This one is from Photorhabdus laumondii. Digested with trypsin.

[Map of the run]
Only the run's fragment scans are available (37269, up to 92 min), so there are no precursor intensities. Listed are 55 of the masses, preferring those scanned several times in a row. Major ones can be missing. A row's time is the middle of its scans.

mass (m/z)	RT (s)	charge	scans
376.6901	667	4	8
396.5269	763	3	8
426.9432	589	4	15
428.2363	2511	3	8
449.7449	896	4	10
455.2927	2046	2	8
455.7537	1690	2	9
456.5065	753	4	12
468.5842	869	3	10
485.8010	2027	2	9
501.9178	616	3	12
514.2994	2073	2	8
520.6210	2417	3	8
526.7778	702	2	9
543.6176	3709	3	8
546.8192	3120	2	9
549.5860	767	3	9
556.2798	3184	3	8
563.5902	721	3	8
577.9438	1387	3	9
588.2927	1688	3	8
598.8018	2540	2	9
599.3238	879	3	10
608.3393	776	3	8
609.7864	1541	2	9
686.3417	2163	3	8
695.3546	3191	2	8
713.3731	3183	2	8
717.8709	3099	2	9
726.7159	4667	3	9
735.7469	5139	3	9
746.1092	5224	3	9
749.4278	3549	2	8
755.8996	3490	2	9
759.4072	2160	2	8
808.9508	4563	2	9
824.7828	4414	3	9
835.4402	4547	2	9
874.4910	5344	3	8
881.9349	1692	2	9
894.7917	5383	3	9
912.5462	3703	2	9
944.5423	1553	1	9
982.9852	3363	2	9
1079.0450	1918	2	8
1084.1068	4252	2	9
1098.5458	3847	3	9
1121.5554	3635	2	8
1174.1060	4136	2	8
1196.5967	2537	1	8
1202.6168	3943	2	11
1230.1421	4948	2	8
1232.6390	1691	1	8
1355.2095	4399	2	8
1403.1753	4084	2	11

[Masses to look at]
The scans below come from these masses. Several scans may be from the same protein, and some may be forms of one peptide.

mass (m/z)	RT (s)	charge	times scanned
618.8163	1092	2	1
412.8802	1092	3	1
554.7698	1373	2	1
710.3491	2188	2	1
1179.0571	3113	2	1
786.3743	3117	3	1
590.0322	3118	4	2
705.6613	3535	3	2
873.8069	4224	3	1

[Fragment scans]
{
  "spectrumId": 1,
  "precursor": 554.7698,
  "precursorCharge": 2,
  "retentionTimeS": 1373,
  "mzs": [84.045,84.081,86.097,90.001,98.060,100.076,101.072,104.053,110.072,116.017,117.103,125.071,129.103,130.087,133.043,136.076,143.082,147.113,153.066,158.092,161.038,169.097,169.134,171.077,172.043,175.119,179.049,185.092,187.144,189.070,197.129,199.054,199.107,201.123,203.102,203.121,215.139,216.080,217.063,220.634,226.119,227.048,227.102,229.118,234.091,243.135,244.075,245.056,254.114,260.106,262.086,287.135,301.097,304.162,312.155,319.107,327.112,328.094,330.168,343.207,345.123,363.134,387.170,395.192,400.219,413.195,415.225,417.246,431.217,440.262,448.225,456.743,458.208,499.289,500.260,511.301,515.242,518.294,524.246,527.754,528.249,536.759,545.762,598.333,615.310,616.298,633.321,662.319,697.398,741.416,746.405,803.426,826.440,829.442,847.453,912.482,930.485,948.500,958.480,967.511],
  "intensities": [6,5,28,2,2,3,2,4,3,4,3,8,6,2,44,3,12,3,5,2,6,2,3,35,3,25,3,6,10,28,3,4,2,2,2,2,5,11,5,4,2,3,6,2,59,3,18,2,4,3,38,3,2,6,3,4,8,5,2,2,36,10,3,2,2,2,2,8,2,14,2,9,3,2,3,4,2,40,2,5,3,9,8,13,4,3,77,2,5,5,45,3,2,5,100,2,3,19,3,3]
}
Fragment matches: imm. E-H2O = 84.05, imm. L/I = 86.10, a1 = 133.04, y1-NH3 = 158.09, y1 = 175.12, internal-TT-H2O = 185.09, internal-TI-CO = 187.14, internal-TI-H2O = 197.13, internal-ID-CO = 201.12, internal-TT = 203.10, internal-TI = 215.14, internal-ID = 229.12, a2 = 234.09, internal-LE = 243.14, b2-H2O = 244.08, b2 = 262.09, y2-NH3 = 287.14, y2 = 304.16, internal-TID-H2O = 312.16, internal-TID = 330.17, b3-H2O = 345.12, b3 = 363.13, y3-NH3 = 400.22, y7-H2O(2+) = 415.23, y3 = 417.25, internal-TTID = 431.22, b4-H2O = 458.21, y4 = 518.29, p-H2O(2+) = 545.76, y5-H2O = 615.31, y5-NH3 = 616.30, y5 = 633.32, y6 = 746.41, y7-H2O = 829.44, y7 = 847.45, y8-H2O = 930.49, y8 = 948.50
Match: C[+57.0215]TTIDTLER
Probability: 0.99

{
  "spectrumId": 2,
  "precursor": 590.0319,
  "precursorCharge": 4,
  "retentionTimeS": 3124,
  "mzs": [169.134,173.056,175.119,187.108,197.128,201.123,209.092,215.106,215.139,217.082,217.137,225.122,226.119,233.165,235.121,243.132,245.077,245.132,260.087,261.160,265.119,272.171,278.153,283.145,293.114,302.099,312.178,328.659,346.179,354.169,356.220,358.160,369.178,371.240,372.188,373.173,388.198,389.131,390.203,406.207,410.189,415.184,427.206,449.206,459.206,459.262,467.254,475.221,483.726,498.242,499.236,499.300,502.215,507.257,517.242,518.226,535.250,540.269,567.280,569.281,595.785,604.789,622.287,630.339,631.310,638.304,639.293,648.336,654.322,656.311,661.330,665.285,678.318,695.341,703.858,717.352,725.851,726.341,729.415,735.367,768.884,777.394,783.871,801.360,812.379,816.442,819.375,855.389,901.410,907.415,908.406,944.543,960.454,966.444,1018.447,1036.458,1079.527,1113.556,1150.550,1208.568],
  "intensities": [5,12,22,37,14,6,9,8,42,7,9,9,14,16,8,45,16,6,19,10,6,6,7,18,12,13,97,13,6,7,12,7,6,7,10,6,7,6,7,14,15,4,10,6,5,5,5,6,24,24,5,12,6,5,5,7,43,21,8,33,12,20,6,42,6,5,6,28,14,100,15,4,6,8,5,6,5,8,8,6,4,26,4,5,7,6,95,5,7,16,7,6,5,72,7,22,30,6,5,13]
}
Fragment matches: internal-GD = 173.06, y1 = 175.12, internal-LS = 201.12, internal-EL-CO = 215.14, internal-DE-CO = 217.08, internal-EL-H2O = 225.12, b2-NH3 = 226.12, internal-LF-CO = 233.17, internal-EL = 243.13, internal-DE = 245.08, internal-SGD = 260.09, internal-LF = 261.16, internal-YE-CO = 265.12, internal-YE = 293.11, internal-GDE = 302.10, y2 = 312.18, y6(2+) = 328.66, internal-LEL = 356.22, internal-DEL = 358.16, internal-ELF-H2O = 372.19, internal-LSGD = 373.17, b3-H2O = 388.20, internal-SGDE = 389.13, internal-ELF = 390.20, b3 = 406.21, y7(2+) = 410.19, internal-GDEL = 415.18, y3 = 427.21, y8(2+) = 483.73, y4 = 498.24, a4 = 507.26, b4-H2O = 517.24, b4-NH3 = 518.23, b4 = 535.25, y9(2+) = 540.27, y5 = 569.28, y10-H2O(2+) = 595.79, y10(2+) = 604.79, b5-NH3 = 631.31, y6-H2O = 638.30, b5 = 648.34, y6 = 656.31, y11(2+) = 661.33, b6-H2O = 717.35, y12(2+) = 725.85, y12(2+) isotope = 726.34, b6 = 735.37, y7-H2O = 801.36, y7 = 819.38, y15(2+) = 855.39, b8 = 907.42, b8 isotope = 908.41, y8 = 966.44, b9-H2O = 1018.45, b9 = 1036.46, y9 = 1079.53, y10 = 1208.57
Match: NKYELSGDELELFYSAADHR
Probability: 0.99
Probable co-eluting peptide: LMTQFGYNSVMQVPR (3+), giving b2 = 245.13, y2 = 272.17, b3 = 346.18, y3 = 371.24, y4 = 499.30, y5 = 630.34, b6 = 678.32, y6 = 729.42, y7 = 816.44

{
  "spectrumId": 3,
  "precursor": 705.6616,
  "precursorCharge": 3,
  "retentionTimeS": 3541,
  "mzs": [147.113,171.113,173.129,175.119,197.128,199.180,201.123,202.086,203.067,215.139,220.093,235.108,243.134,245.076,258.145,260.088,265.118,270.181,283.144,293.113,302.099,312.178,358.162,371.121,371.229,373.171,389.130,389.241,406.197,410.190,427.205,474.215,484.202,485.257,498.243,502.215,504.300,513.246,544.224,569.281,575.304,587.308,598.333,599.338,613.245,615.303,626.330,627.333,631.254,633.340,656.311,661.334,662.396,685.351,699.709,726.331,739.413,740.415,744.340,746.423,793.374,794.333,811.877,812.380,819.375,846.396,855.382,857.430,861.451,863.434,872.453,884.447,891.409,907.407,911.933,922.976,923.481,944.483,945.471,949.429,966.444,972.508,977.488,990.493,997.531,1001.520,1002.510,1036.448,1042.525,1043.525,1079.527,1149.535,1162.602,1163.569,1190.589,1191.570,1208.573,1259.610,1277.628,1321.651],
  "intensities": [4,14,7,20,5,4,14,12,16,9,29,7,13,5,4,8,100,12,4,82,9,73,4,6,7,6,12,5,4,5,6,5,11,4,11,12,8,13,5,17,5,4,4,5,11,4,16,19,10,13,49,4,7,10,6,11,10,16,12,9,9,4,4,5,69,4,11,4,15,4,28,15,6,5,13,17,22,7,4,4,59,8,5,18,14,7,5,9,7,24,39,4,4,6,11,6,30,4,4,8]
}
Relative to scan 2, the neutral mass is about 242.14 Da lighter. The peaks in common include that scan's y5, y6, y7, y7(2+), y8, y9, y10 and y11(2+). Shifted by that mass: scan 2's b4 to 293.11 (b2 here), b5 to 406.20 (b3 here).
Fragment matches: internal-LS-CO = 173.13, y1 = 175.12, internal-LS = 201.12, internal-EL-CO = 215.14, internal-EL = 243.13, internal-DE = 245.08, internal-LSG = 258.15, internal-SGD = 260.09, a2 = 265.12, b2 = 293.11, internal-GDE = 302.10, y2 = 312.18, internal-DEL = 358.16, internal-LSGD = 373.17, internal-SGDE = 389.13, b3 = 406.20, y7(2+) = 410.19, y3 = 427.21, internal-ELEL = 485.26, y4 = 498.24, y5 = 569.28, y6 = 656.31, y11(2+) = 661.33, y14(2+) = 811.88, y14(2+) isotope = 812.38, y7 = 819.38, y15-H2O(2+) = 846.40, b8 = 907.41, y16(2+) = 911.93, y8 = 966.44, b9 = 1036.45, y9 = 1079.53, b10 = 1149.54, y10 = 1208.57, y11 = 1321.65
Match: YELSGDELELFYSAADHR
Probability: 0.99
Probable co-eluting peptide: LNELREELKEDLEVVMR (3+), giving y4 = 504.30, y5 = 633.34, y6 = 746.42, y7 = 861.45, b7 = 884.45, y8 = 990.49, b8 = 997.53

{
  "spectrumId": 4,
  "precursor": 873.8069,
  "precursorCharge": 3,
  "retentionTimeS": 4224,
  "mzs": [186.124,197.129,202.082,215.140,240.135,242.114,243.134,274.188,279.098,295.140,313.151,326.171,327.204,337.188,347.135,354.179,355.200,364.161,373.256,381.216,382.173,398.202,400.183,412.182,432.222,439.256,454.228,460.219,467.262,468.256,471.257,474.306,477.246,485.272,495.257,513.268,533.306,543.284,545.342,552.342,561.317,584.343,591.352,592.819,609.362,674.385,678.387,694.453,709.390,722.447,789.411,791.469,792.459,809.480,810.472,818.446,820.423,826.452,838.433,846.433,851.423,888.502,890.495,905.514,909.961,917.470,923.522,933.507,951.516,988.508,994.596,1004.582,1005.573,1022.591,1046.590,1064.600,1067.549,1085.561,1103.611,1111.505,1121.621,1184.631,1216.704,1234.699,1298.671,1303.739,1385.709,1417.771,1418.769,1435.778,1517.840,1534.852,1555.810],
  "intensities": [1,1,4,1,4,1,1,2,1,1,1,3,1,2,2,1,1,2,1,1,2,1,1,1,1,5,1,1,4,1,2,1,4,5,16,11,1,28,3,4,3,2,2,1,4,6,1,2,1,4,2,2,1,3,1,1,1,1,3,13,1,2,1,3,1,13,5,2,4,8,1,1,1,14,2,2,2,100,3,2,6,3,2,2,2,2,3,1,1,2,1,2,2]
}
Fragment matches: none
Match: unassigned

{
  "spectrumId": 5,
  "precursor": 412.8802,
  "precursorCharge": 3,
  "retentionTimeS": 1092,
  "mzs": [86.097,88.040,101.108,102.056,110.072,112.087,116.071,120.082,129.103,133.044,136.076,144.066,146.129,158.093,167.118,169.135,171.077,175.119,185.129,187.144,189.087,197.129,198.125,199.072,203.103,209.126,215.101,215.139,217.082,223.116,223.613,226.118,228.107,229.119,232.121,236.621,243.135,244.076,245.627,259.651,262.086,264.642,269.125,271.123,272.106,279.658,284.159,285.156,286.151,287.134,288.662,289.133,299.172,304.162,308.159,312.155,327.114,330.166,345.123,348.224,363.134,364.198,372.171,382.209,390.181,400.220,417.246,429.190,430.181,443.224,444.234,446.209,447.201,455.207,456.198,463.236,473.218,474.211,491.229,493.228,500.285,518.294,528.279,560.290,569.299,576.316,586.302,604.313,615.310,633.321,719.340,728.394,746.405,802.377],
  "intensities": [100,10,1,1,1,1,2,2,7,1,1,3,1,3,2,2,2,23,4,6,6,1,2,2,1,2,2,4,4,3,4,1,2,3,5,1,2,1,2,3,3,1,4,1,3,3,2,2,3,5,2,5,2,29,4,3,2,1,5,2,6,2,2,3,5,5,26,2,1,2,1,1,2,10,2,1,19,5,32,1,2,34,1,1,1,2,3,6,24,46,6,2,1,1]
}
Compared with scan 1, this peptide measures about 128.09 Da heavier. Recurring here: that scan's y1, y2, y3, y4, y5 and y6. Shifted by that mass: scan 1's b2 to 390.18 (b3 here), b3 to 491.23 (b4 here).
Fragment matches: imm. L/I = 86.10, imm. D = 88.04, a1 = 101.11, imm. E = 102.06, imm. R-NH3 = 112.09, imm. C(cam) = 133.04, y1-NH3 = 158.09, y1 = 175.12, internal-TI-CO = 187.14, internal-DT-CO = 189.09, internal-TI-H2O = 197.13, internal-DT-H2O = 199.07, internal-TT = 203.10, y3(2+) = 209.13, internal-TI = 215.14, internal-DT = 217.08, internal-ID = 229.12, internal-LE = 243.14, internal-C[+57.0215]T-H2O = 244.08, y4(2+) = 259.65, internal-C[+57.0215]T = 262.09, b2-H2O = 271.12, b2-NH3 = 272.11, y2-H2O = 286.15, y2-NH3 = 287.13, b2 = 289.13, y2 = 304.16, y5-H2O(2+) = 308.16, internal-TID-H2O = 312.16, internal-TID = 330.17, internal-C[+57.0215]TT-H2O = 345.12, internal-C[+57.0215]TT = 363.13, b3-H2O = 372.17, b3 = 390.18, y3-NH3 = 400.22, y3 = 417.25, a4 = 463.24, b4-H2O = 473.22, b4 = 491.23, y4-H2O = 500.29, y4 = 518.29, a5 = 576.32, b5-H2O = 586.30, b5 = 604.31, y5-H2O = 615.31, y5 = 633.32, b6 = 719.34, y6-H2O = 728.39, y6 = 746.41, b7-H2O = 802.38
Match: KC[+57.0215]TTIDTLER
Probability: 0.99

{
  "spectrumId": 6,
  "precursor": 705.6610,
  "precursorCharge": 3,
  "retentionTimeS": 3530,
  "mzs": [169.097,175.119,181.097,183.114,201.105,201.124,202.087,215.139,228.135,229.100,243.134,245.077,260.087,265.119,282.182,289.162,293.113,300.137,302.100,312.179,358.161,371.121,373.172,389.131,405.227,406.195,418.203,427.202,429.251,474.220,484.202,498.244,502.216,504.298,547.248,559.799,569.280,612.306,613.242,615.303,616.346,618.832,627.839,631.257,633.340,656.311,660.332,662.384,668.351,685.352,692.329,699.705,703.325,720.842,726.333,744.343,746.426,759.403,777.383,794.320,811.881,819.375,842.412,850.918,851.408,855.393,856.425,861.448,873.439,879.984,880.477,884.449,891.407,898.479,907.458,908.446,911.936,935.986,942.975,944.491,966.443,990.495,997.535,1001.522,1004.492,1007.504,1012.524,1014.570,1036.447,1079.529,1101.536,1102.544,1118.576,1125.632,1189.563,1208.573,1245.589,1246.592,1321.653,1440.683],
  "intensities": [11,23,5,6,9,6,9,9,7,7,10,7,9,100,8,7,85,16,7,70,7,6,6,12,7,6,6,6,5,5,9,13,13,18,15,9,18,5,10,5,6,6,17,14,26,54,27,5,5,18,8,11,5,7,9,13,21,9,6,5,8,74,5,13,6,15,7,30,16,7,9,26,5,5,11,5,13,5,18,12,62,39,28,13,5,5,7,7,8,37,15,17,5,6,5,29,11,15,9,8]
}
Same precursor as scan 3 and at about the same time. Recurring here: scan 3's y6, y7, y8, y9, y10, y11, y14(2+) and y16(2+).
Fragment matches: y1 = 175.12, internal-LS-H2O = 183.11, internal-LS = 201.12, internal-EL-CO = 215.14, internal-EL = 243.13, internal-DE = 245.08, internal-SGD = 260.09, a2 = 265.12, b2 = 293.11, internal-GDE = 302.10, y2 = 312.18, internal-DEL = 358.16, internal-LSGD = 373.17, internal-SGDE = 389.13, b3 = 406.20, y3 = 427.20, y4 = 498.24, y5 = 569.28, y6 = 656.31, b7 = 794.32, y14(2+) = 811.88, y7 = 819.38, y15(2+) = 855.39, y16(2+) = 911.94, y8 = 966.44, b9 = 1036.45, y9 = 1079.53, y10 = 1208.57, y11 = 1321.65
Match: YELSGDELELFYSAADHR
Probability: 0.99
Probable co-eluting peptide: MPALFIGHGSPMNVLEENR (3+), giving b2 = 229.10, y2 = 289.16, b3 = 300.14, y3 = 418.20, y4 = 547.25, y5 = 660.33, y6 = 759.40, y7 = 873.44, y8 = 1004.49, y9 = 1101.54, y11 = 1245.59

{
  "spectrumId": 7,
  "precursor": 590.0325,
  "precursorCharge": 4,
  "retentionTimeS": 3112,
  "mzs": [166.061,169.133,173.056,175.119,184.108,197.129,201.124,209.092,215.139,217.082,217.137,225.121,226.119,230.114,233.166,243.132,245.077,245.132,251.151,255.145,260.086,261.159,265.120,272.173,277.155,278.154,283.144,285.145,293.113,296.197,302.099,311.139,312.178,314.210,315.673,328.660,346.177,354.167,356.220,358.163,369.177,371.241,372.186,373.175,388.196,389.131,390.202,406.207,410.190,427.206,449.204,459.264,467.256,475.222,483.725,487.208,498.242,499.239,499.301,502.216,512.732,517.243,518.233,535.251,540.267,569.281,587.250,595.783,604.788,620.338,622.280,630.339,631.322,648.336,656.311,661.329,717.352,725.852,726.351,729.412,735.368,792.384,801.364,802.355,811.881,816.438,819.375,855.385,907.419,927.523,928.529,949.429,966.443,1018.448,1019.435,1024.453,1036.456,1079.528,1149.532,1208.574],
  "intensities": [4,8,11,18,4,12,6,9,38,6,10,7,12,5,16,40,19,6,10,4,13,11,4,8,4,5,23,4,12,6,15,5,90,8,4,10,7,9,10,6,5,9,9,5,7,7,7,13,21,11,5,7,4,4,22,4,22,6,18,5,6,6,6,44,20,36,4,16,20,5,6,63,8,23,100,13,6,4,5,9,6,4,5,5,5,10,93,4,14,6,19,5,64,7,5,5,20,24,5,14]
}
Same precursor as scan 2 and at about the same time. Recurring here: scan 2's y8(2+), y9, y9(2+), y10, y10(2+), y11(2+), y12(2+) and y15(2+).
Fragment matches: internal-GD = 173.06, y1 = 175.12, internal-LS = 201.12, internal-EL-CO = 215.14, internal-DE-CO = 217.08, internal-EL-H2O = 225.12, b2-NH3 = 226.12, internal-SAA = 230.11, internal-LF-CO = 233.17, internal-EL = 243.13, internal-DE = 245.08, internal-SGD = 260.09, internal-LF = 261.16, internal-YE-CO = 265.12, internal-FY-CO = 283.14, y5(2+) = 285.15, internal-YE = 293.11, internal-GDE = 302.10, internal-FY = 311.14, y2 = 312.18, y6(2+) = 328.66, internal-LEL = 356.22, internal-DEL = 358.16, internal-ELF-H2O = 372.19, internal-LSGD = 373.18, b3-H2O = 388.20, internal-SGDE = 389.13, internal-ELF = 390.20, b3 = 406.21, y7(2+) = 410.19, y3 = 427.21, y8(2+) = 483.73, internal-DELE = 487.21, y4 = 498.24, y4 isotope = 499.24, b4-H2O = 517.24, b4 = 535.25, y9(2+) = 540.27, y5 = 569.28, y10-H2O(2+) = 595.78, y10(2+) = 604.79, a5 = 620.34, b5 = 648.34, y6 = 656.31, y11(2+) = 661.33, b6-H2O = 717.35, y12(2+) = 725.85, y12(2+) isotope = 726.35, b6 = 735.37, b7 = 792.38, y7-H2O = 801.36, y7-NH3 = 802.36, y14(2+) = 811.88, y7 = 819.38, y15(2+) = 855.39, b8 = 907.42, y8 = 966.44, b9-H2O = 1018.45, b9-NH3 = 1019.44, b9 = 1036.46, y9 = 1079.53, b10 = 1149.53, y10 = 1208.57
Match: NKYELSGDELELFYSAADHR
Probability: 0.99
Probable co-eluting peptide: LMTQFGYNSVMQVPR (3+), giving b2 = 245.13, y2 = 272.17, b3 = 346.18, y3 = 371.24, y4 = 499.30, y5 = 630.34, y6 = 729.41, y7 = 816.44

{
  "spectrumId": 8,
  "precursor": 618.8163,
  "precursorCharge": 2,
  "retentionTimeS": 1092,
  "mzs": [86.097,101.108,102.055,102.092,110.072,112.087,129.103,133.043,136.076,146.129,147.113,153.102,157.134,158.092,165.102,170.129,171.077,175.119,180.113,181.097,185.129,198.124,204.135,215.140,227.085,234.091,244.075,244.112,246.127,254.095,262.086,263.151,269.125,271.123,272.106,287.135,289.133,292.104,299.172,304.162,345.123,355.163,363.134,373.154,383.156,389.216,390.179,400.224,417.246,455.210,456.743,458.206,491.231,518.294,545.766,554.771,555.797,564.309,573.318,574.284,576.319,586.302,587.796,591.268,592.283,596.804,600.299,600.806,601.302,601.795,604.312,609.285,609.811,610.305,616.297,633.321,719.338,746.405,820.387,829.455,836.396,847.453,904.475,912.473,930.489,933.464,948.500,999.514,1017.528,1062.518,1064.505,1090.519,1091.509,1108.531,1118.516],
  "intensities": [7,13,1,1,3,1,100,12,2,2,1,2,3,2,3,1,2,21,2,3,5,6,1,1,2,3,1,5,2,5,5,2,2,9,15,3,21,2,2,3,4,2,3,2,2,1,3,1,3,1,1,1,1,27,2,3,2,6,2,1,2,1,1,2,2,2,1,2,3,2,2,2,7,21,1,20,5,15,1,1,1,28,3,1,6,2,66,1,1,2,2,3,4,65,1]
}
Same neutral mass as scan 5, in a different charge state and at about the same time. Shared peaks include that scan's b5, b6, y1, y2, y3, y4, y5 and y6.
Fragment matches: imm. L/I = 86.10, a1 = 101.11, imm. E = 102.06, imm. R-NH3 = 112.09, imm. C(cam) = 133.04, y1-NH3 = 158.09, y1 = 175.12, internal-TI = 215.14, internal-C[+57.0215]T-CO = 234.09, internal-C[+57.0215]T-H2O = 244.08, internal-C[+57.0215]T = 262.09, b2-H2O = 271.12, b2-NH3 = 272.11, y2-NH3 = 287.14, b2 = 289.13, y2 = 304.16, internal-C[+57.0215]TT-H2O = 345.12, internal-C[+57.0215]TT = 363.13, b3-NH3 = 373.15, b3 = 390.18, y3-NH3 = 400.22, y3 = 417.25, b4 = 491.23, y4 = 518.29, y9-H2O(2+) = 545.77, y9(2+) = 554.77, a5 = 576.32, b5-H2O = 586.30, b5 = 604.31, p-H2O(2+) = 609.81, p-NH3(2+) = 610.31, y5-NH3 = 616.30, y5 = 633.32, b6 = 719.34, y6 = 746.41, b7 = 820.39, y7 = 847.45, y8-H2O = 930.49, b8 = 933.46, y8 = 948.50, b9 = 1062.52, y9-H2O = 1090.52, y9-NH3 = 1091.51, y9 = 1108.53
Match: KC[+57.0215]TTIDTLER
Probability: 0.99

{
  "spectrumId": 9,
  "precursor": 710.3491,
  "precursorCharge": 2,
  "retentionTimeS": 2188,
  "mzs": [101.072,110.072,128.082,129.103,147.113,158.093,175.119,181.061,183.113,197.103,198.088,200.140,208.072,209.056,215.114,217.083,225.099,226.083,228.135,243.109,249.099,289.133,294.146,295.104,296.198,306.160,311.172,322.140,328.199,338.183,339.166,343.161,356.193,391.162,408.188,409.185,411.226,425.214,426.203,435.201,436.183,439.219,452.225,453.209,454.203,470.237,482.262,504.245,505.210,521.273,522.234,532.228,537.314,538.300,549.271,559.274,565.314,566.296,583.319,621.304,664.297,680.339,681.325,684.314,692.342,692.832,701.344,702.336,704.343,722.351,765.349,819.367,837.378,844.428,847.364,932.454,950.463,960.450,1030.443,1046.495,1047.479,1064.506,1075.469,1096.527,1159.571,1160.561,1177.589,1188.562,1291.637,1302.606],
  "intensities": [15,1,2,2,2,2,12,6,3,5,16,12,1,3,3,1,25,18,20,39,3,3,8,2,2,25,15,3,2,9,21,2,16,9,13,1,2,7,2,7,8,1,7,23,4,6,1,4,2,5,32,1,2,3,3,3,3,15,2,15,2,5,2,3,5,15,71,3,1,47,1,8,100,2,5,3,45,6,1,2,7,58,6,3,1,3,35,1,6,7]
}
Fragment matches: a1 = 101.07, y1-NH3 = 158.09, y1 = 175.12, internal-NL-CO = 200.14, a2 = 215.11, internal-DT = 217.08, b2-H2O = 225.10, b2-NH3 = 226.08, internal-NL = 228.14, b2 = 243.11, y2-NH3 = 289.13, y2 = 306.16, a3 = 328.20, b3-H2O = 338.18, b3-NH3 = 339.17, internal-NID = 343.16, b3 = 356.19, y3 = 435.20, b4-H2O = 452.23, b4-NH3 = 453.21, b4 = 470.24, y4-NH3 = 505.21, y4 = 522.23, b5-H2O = 565.31, b5-NH3 = 566.30, b5 = 583.32, y5 = 621.30, b6-H2O = 680.34, b6-NH3 = 681.33, p-H2O(2+) = 701.34, y6-H2O = 704.34, y6 = 722.35, y7-H2O = 819.37, y7 = 837.38, y8-H2O = 932.45, y8 = 950.46, y9-H2O = 1046.50, y9-NH3 = 1047.48, y9 = 1064.51, b10-H2O = 1096.53, y10-H2O = 1159.57, y10-NH3 = 1160.56, y10 = 1177.59, y11 = 1291.64
Match: QNLNIDTVSEMR
Probability: 0.99

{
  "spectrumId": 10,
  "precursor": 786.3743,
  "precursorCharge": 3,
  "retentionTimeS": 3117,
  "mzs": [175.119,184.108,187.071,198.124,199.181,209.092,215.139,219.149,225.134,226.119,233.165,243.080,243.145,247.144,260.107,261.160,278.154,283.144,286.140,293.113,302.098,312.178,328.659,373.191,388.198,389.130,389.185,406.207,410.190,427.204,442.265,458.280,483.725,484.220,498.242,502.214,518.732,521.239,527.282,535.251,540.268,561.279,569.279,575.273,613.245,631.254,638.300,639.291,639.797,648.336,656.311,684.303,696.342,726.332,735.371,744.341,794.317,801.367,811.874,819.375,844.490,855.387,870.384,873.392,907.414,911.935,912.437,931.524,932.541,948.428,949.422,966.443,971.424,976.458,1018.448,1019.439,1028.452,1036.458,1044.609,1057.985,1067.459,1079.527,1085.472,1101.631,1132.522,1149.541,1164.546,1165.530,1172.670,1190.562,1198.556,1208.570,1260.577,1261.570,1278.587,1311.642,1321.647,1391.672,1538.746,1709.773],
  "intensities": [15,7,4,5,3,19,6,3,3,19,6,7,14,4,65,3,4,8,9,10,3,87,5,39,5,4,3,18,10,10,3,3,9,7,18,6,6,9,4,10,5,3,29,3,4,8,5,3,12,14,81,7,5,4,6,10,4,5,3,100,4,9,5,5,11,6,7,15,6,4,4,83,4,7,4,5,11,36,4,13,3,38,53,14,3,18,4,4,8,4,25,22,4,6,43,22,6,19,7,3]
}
Same neutral mass as scan 7, in a different charge state and at about the same time. The peaks in common include scan 7's y7(2+), y8, y8(2+), y9, y9(2+), y10, y14(2+) and y15(2+).
Fragment matches: y1 = 175.12, internal-AD = 187.07, b2-H2O = 225.13, b2-NH3 = 226.12, internal-LF-CO = 233.17, b2 = 243.15, internal-LF = 261.16, internal-YE = 293.11, internal-GDE = 302.10, y2 = 312.18, y6(2+) = 328.66, b3-H2O = 388.20, internal-SGDE = 389.13, b3-NH3 = 389.19, b3 = 406.21, y7(2+) = 410.19, y3 = 427.20, y8(2+) = 483.73, y8(2+) isotope = 484.22, y4 = 498.24, b9(2+) = 518.73, b4 = 535.25, y9(2+) = 540.27, y5 = 569.28, b10(2+) = 575.27, y6-H2O = 638.30, y6-NH3 = 639.29, b11(2+) = 639.80, b5 = 648.34, y6 = 656.31, b12(2+) = 696.34, b6 = 735.37, y7-H2O = 801.37, y14(2+) = 811.87, y7 = 819.38, y15(2+) = 855.39, b8 = 907.41, y16(2+) = 911.94, y16(2+) isotope = 912.44, y8-H2O = 948.43, y8-NH3 = 949.42, y8 = 966.44, y17(2+) = 976.46, b9-H2O = 1018.45, b9-NH3 = 1019.44, b9 = 1036.46, y18(2+) = 1057.99, y9 = 1079.53, b10-NH3 = 1132.52, b10 = 1149.54, y10-H2O = 1190.56, y10 = 1208.57, b11-H2O = 1260.58, b11-NH3 = 1261.57, b11 = 1278.59, y11 = 1321.65, b12 = 1391.67, b13 = 1538.75, y15 = 1709.77
Match: NKYELSGDELELFYSAADHR
Probability: 0.99
Probable co-eluting peptide: MQLIGGTWYGGEMK (2+), giving b2 = 260.11, y2 = 278.15, b3 = 373.19, y5 = 521.24, y6 = 684.30, y7 = 870.38, y8 = 971.42, y9 = 1028.45, y10 = 1085.47, b11 = 1164.55, y11 = 1198.56, y12 = 1311.64

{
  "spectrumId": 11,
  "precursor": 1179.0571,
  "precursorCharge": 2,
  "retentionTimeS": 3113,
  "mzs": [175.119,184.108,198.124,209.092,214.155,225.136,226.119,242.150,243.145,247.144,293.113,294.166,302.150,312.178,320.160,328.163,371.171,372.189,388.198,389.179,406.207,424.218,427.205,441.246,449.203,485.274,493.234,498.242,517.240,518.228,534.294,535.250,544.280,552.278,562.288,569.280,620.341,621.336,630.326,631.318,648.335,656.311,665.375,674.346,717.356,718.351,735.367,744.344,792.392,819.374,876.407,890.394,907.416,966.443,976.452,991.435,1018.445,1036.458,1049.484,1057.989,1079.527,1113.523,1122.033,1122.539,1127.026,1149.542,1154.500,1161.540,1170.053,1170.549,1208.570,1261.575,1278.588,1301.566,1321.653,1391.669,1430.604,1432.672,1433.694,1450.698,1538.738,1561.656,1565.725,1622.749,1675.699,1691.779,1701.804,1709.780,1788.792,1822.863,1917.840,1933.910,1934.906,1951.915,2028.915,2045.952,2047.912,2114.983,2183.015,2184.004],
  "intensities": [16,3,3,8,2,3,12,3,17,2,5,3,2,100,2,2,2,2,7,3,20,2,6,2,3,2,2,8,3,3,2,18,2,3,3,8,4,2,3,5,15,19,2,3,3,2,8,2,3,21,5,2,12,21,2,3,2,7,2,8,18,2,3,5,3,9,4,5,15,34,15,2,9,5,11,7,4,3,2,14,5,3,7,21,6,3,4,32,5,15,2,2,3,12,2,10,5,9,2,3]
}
The same neutral mass as scan 2, in a different charge state and at about the same time. The peaks in common include scan 2's y3, y4, y5, y6, y7, y8, y9 and y10.
Fragment matches: y1 = 175.12, b2-H2O = 225.14, b2-NH3 = 226.12, b2 = 243.15, internal-YE = 293.11, y2-H2O = 294.17, y2 = 312.18, b3-H2O = 388.20, b3-NH3 = 389.18, b3 = 406.21, internal-LFY = 424.22, y3 = 427.21, internal-YELS = 493.23, y4 = 498.24, b4-H2O = 517.24, b4-NH3 = 518.23, internal-KYEL = 534.29, b4 = 535.25, y5 = 569.28, a5 = 620.34, a5 isotope = 621.34, b5-H2O = 630.33, b5 = 648.34, y6 = 656.31, b6-H2O = 717.36, b6-H2O isotope = 718.35, b6 = 735.37, b7 = 792.39, y7 = 819.37, b8-NH3 = 890.39, b8 = 907.42, y8 = 966.44, y17(2+) = 976.45, b9-H2O = 1018.45, b9 = 1036.46, y18(2+) = 1057.99, y9 = 1079.53, y19-NH3(2+) = 1113.52, y19(2+) = 1122.03, y19(2+) isotope = 1122.54, b10 = 1149.54, p-H2O(2+) = 1170.05, p-NH3(2+) = 1170.55, y10 = 1208.57, b11 = 1278.59, y11 = 1321.65, b12 = 1391.67, y12 = 1450.70, b13 = 1538.74, y13 = 1565.73, y14 = 1622.75, y15-H2O = 1691.78, b14 = 1701.80, y15 = 1709.78, y16 = 1822.86, y17-H2O = 1933.91, y17-H2O isotope = 1934.91, y17 = 1951.92, b18-NH3 = 2028.92, b18 = 2045.95, y18 = 2114.98
Match: NKYELSGDELELFYSAADHR
Probability: 0.99

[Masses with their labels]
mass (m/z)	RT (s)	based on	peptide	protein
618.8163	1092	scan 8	KC[+57.0215]TTIDTLER	hha
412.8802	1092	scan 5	KC[+57.0215]TTIDTLER	hha
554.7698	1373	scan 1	C[+57.0215]TTIDTLER	hha
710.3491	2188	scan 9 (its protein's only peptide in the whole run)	QNLNIDTVSEMR	nuoK (rests on one peptide)
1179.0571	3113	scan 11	NKYELSGDELELFYSAADHR	hha
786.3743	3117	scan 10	NKYELSGDELELFYSAADHR	hha
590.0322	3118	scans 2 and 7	NKYELSGDELELFYSAADHR	hha
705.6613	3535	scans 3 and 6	YELSGDELELFYSAADHR	hha
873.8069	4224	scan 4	not assigned	-

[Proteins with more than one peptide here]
- Scans 1, 2, 3, 5, 6, 7, 8, 10 and 11: 4 peptides of Hemolysin expression modulator Hha (hha, A0A6L9JSC8). These scans cover residues 12-21 and 26-45 of its 67 residues.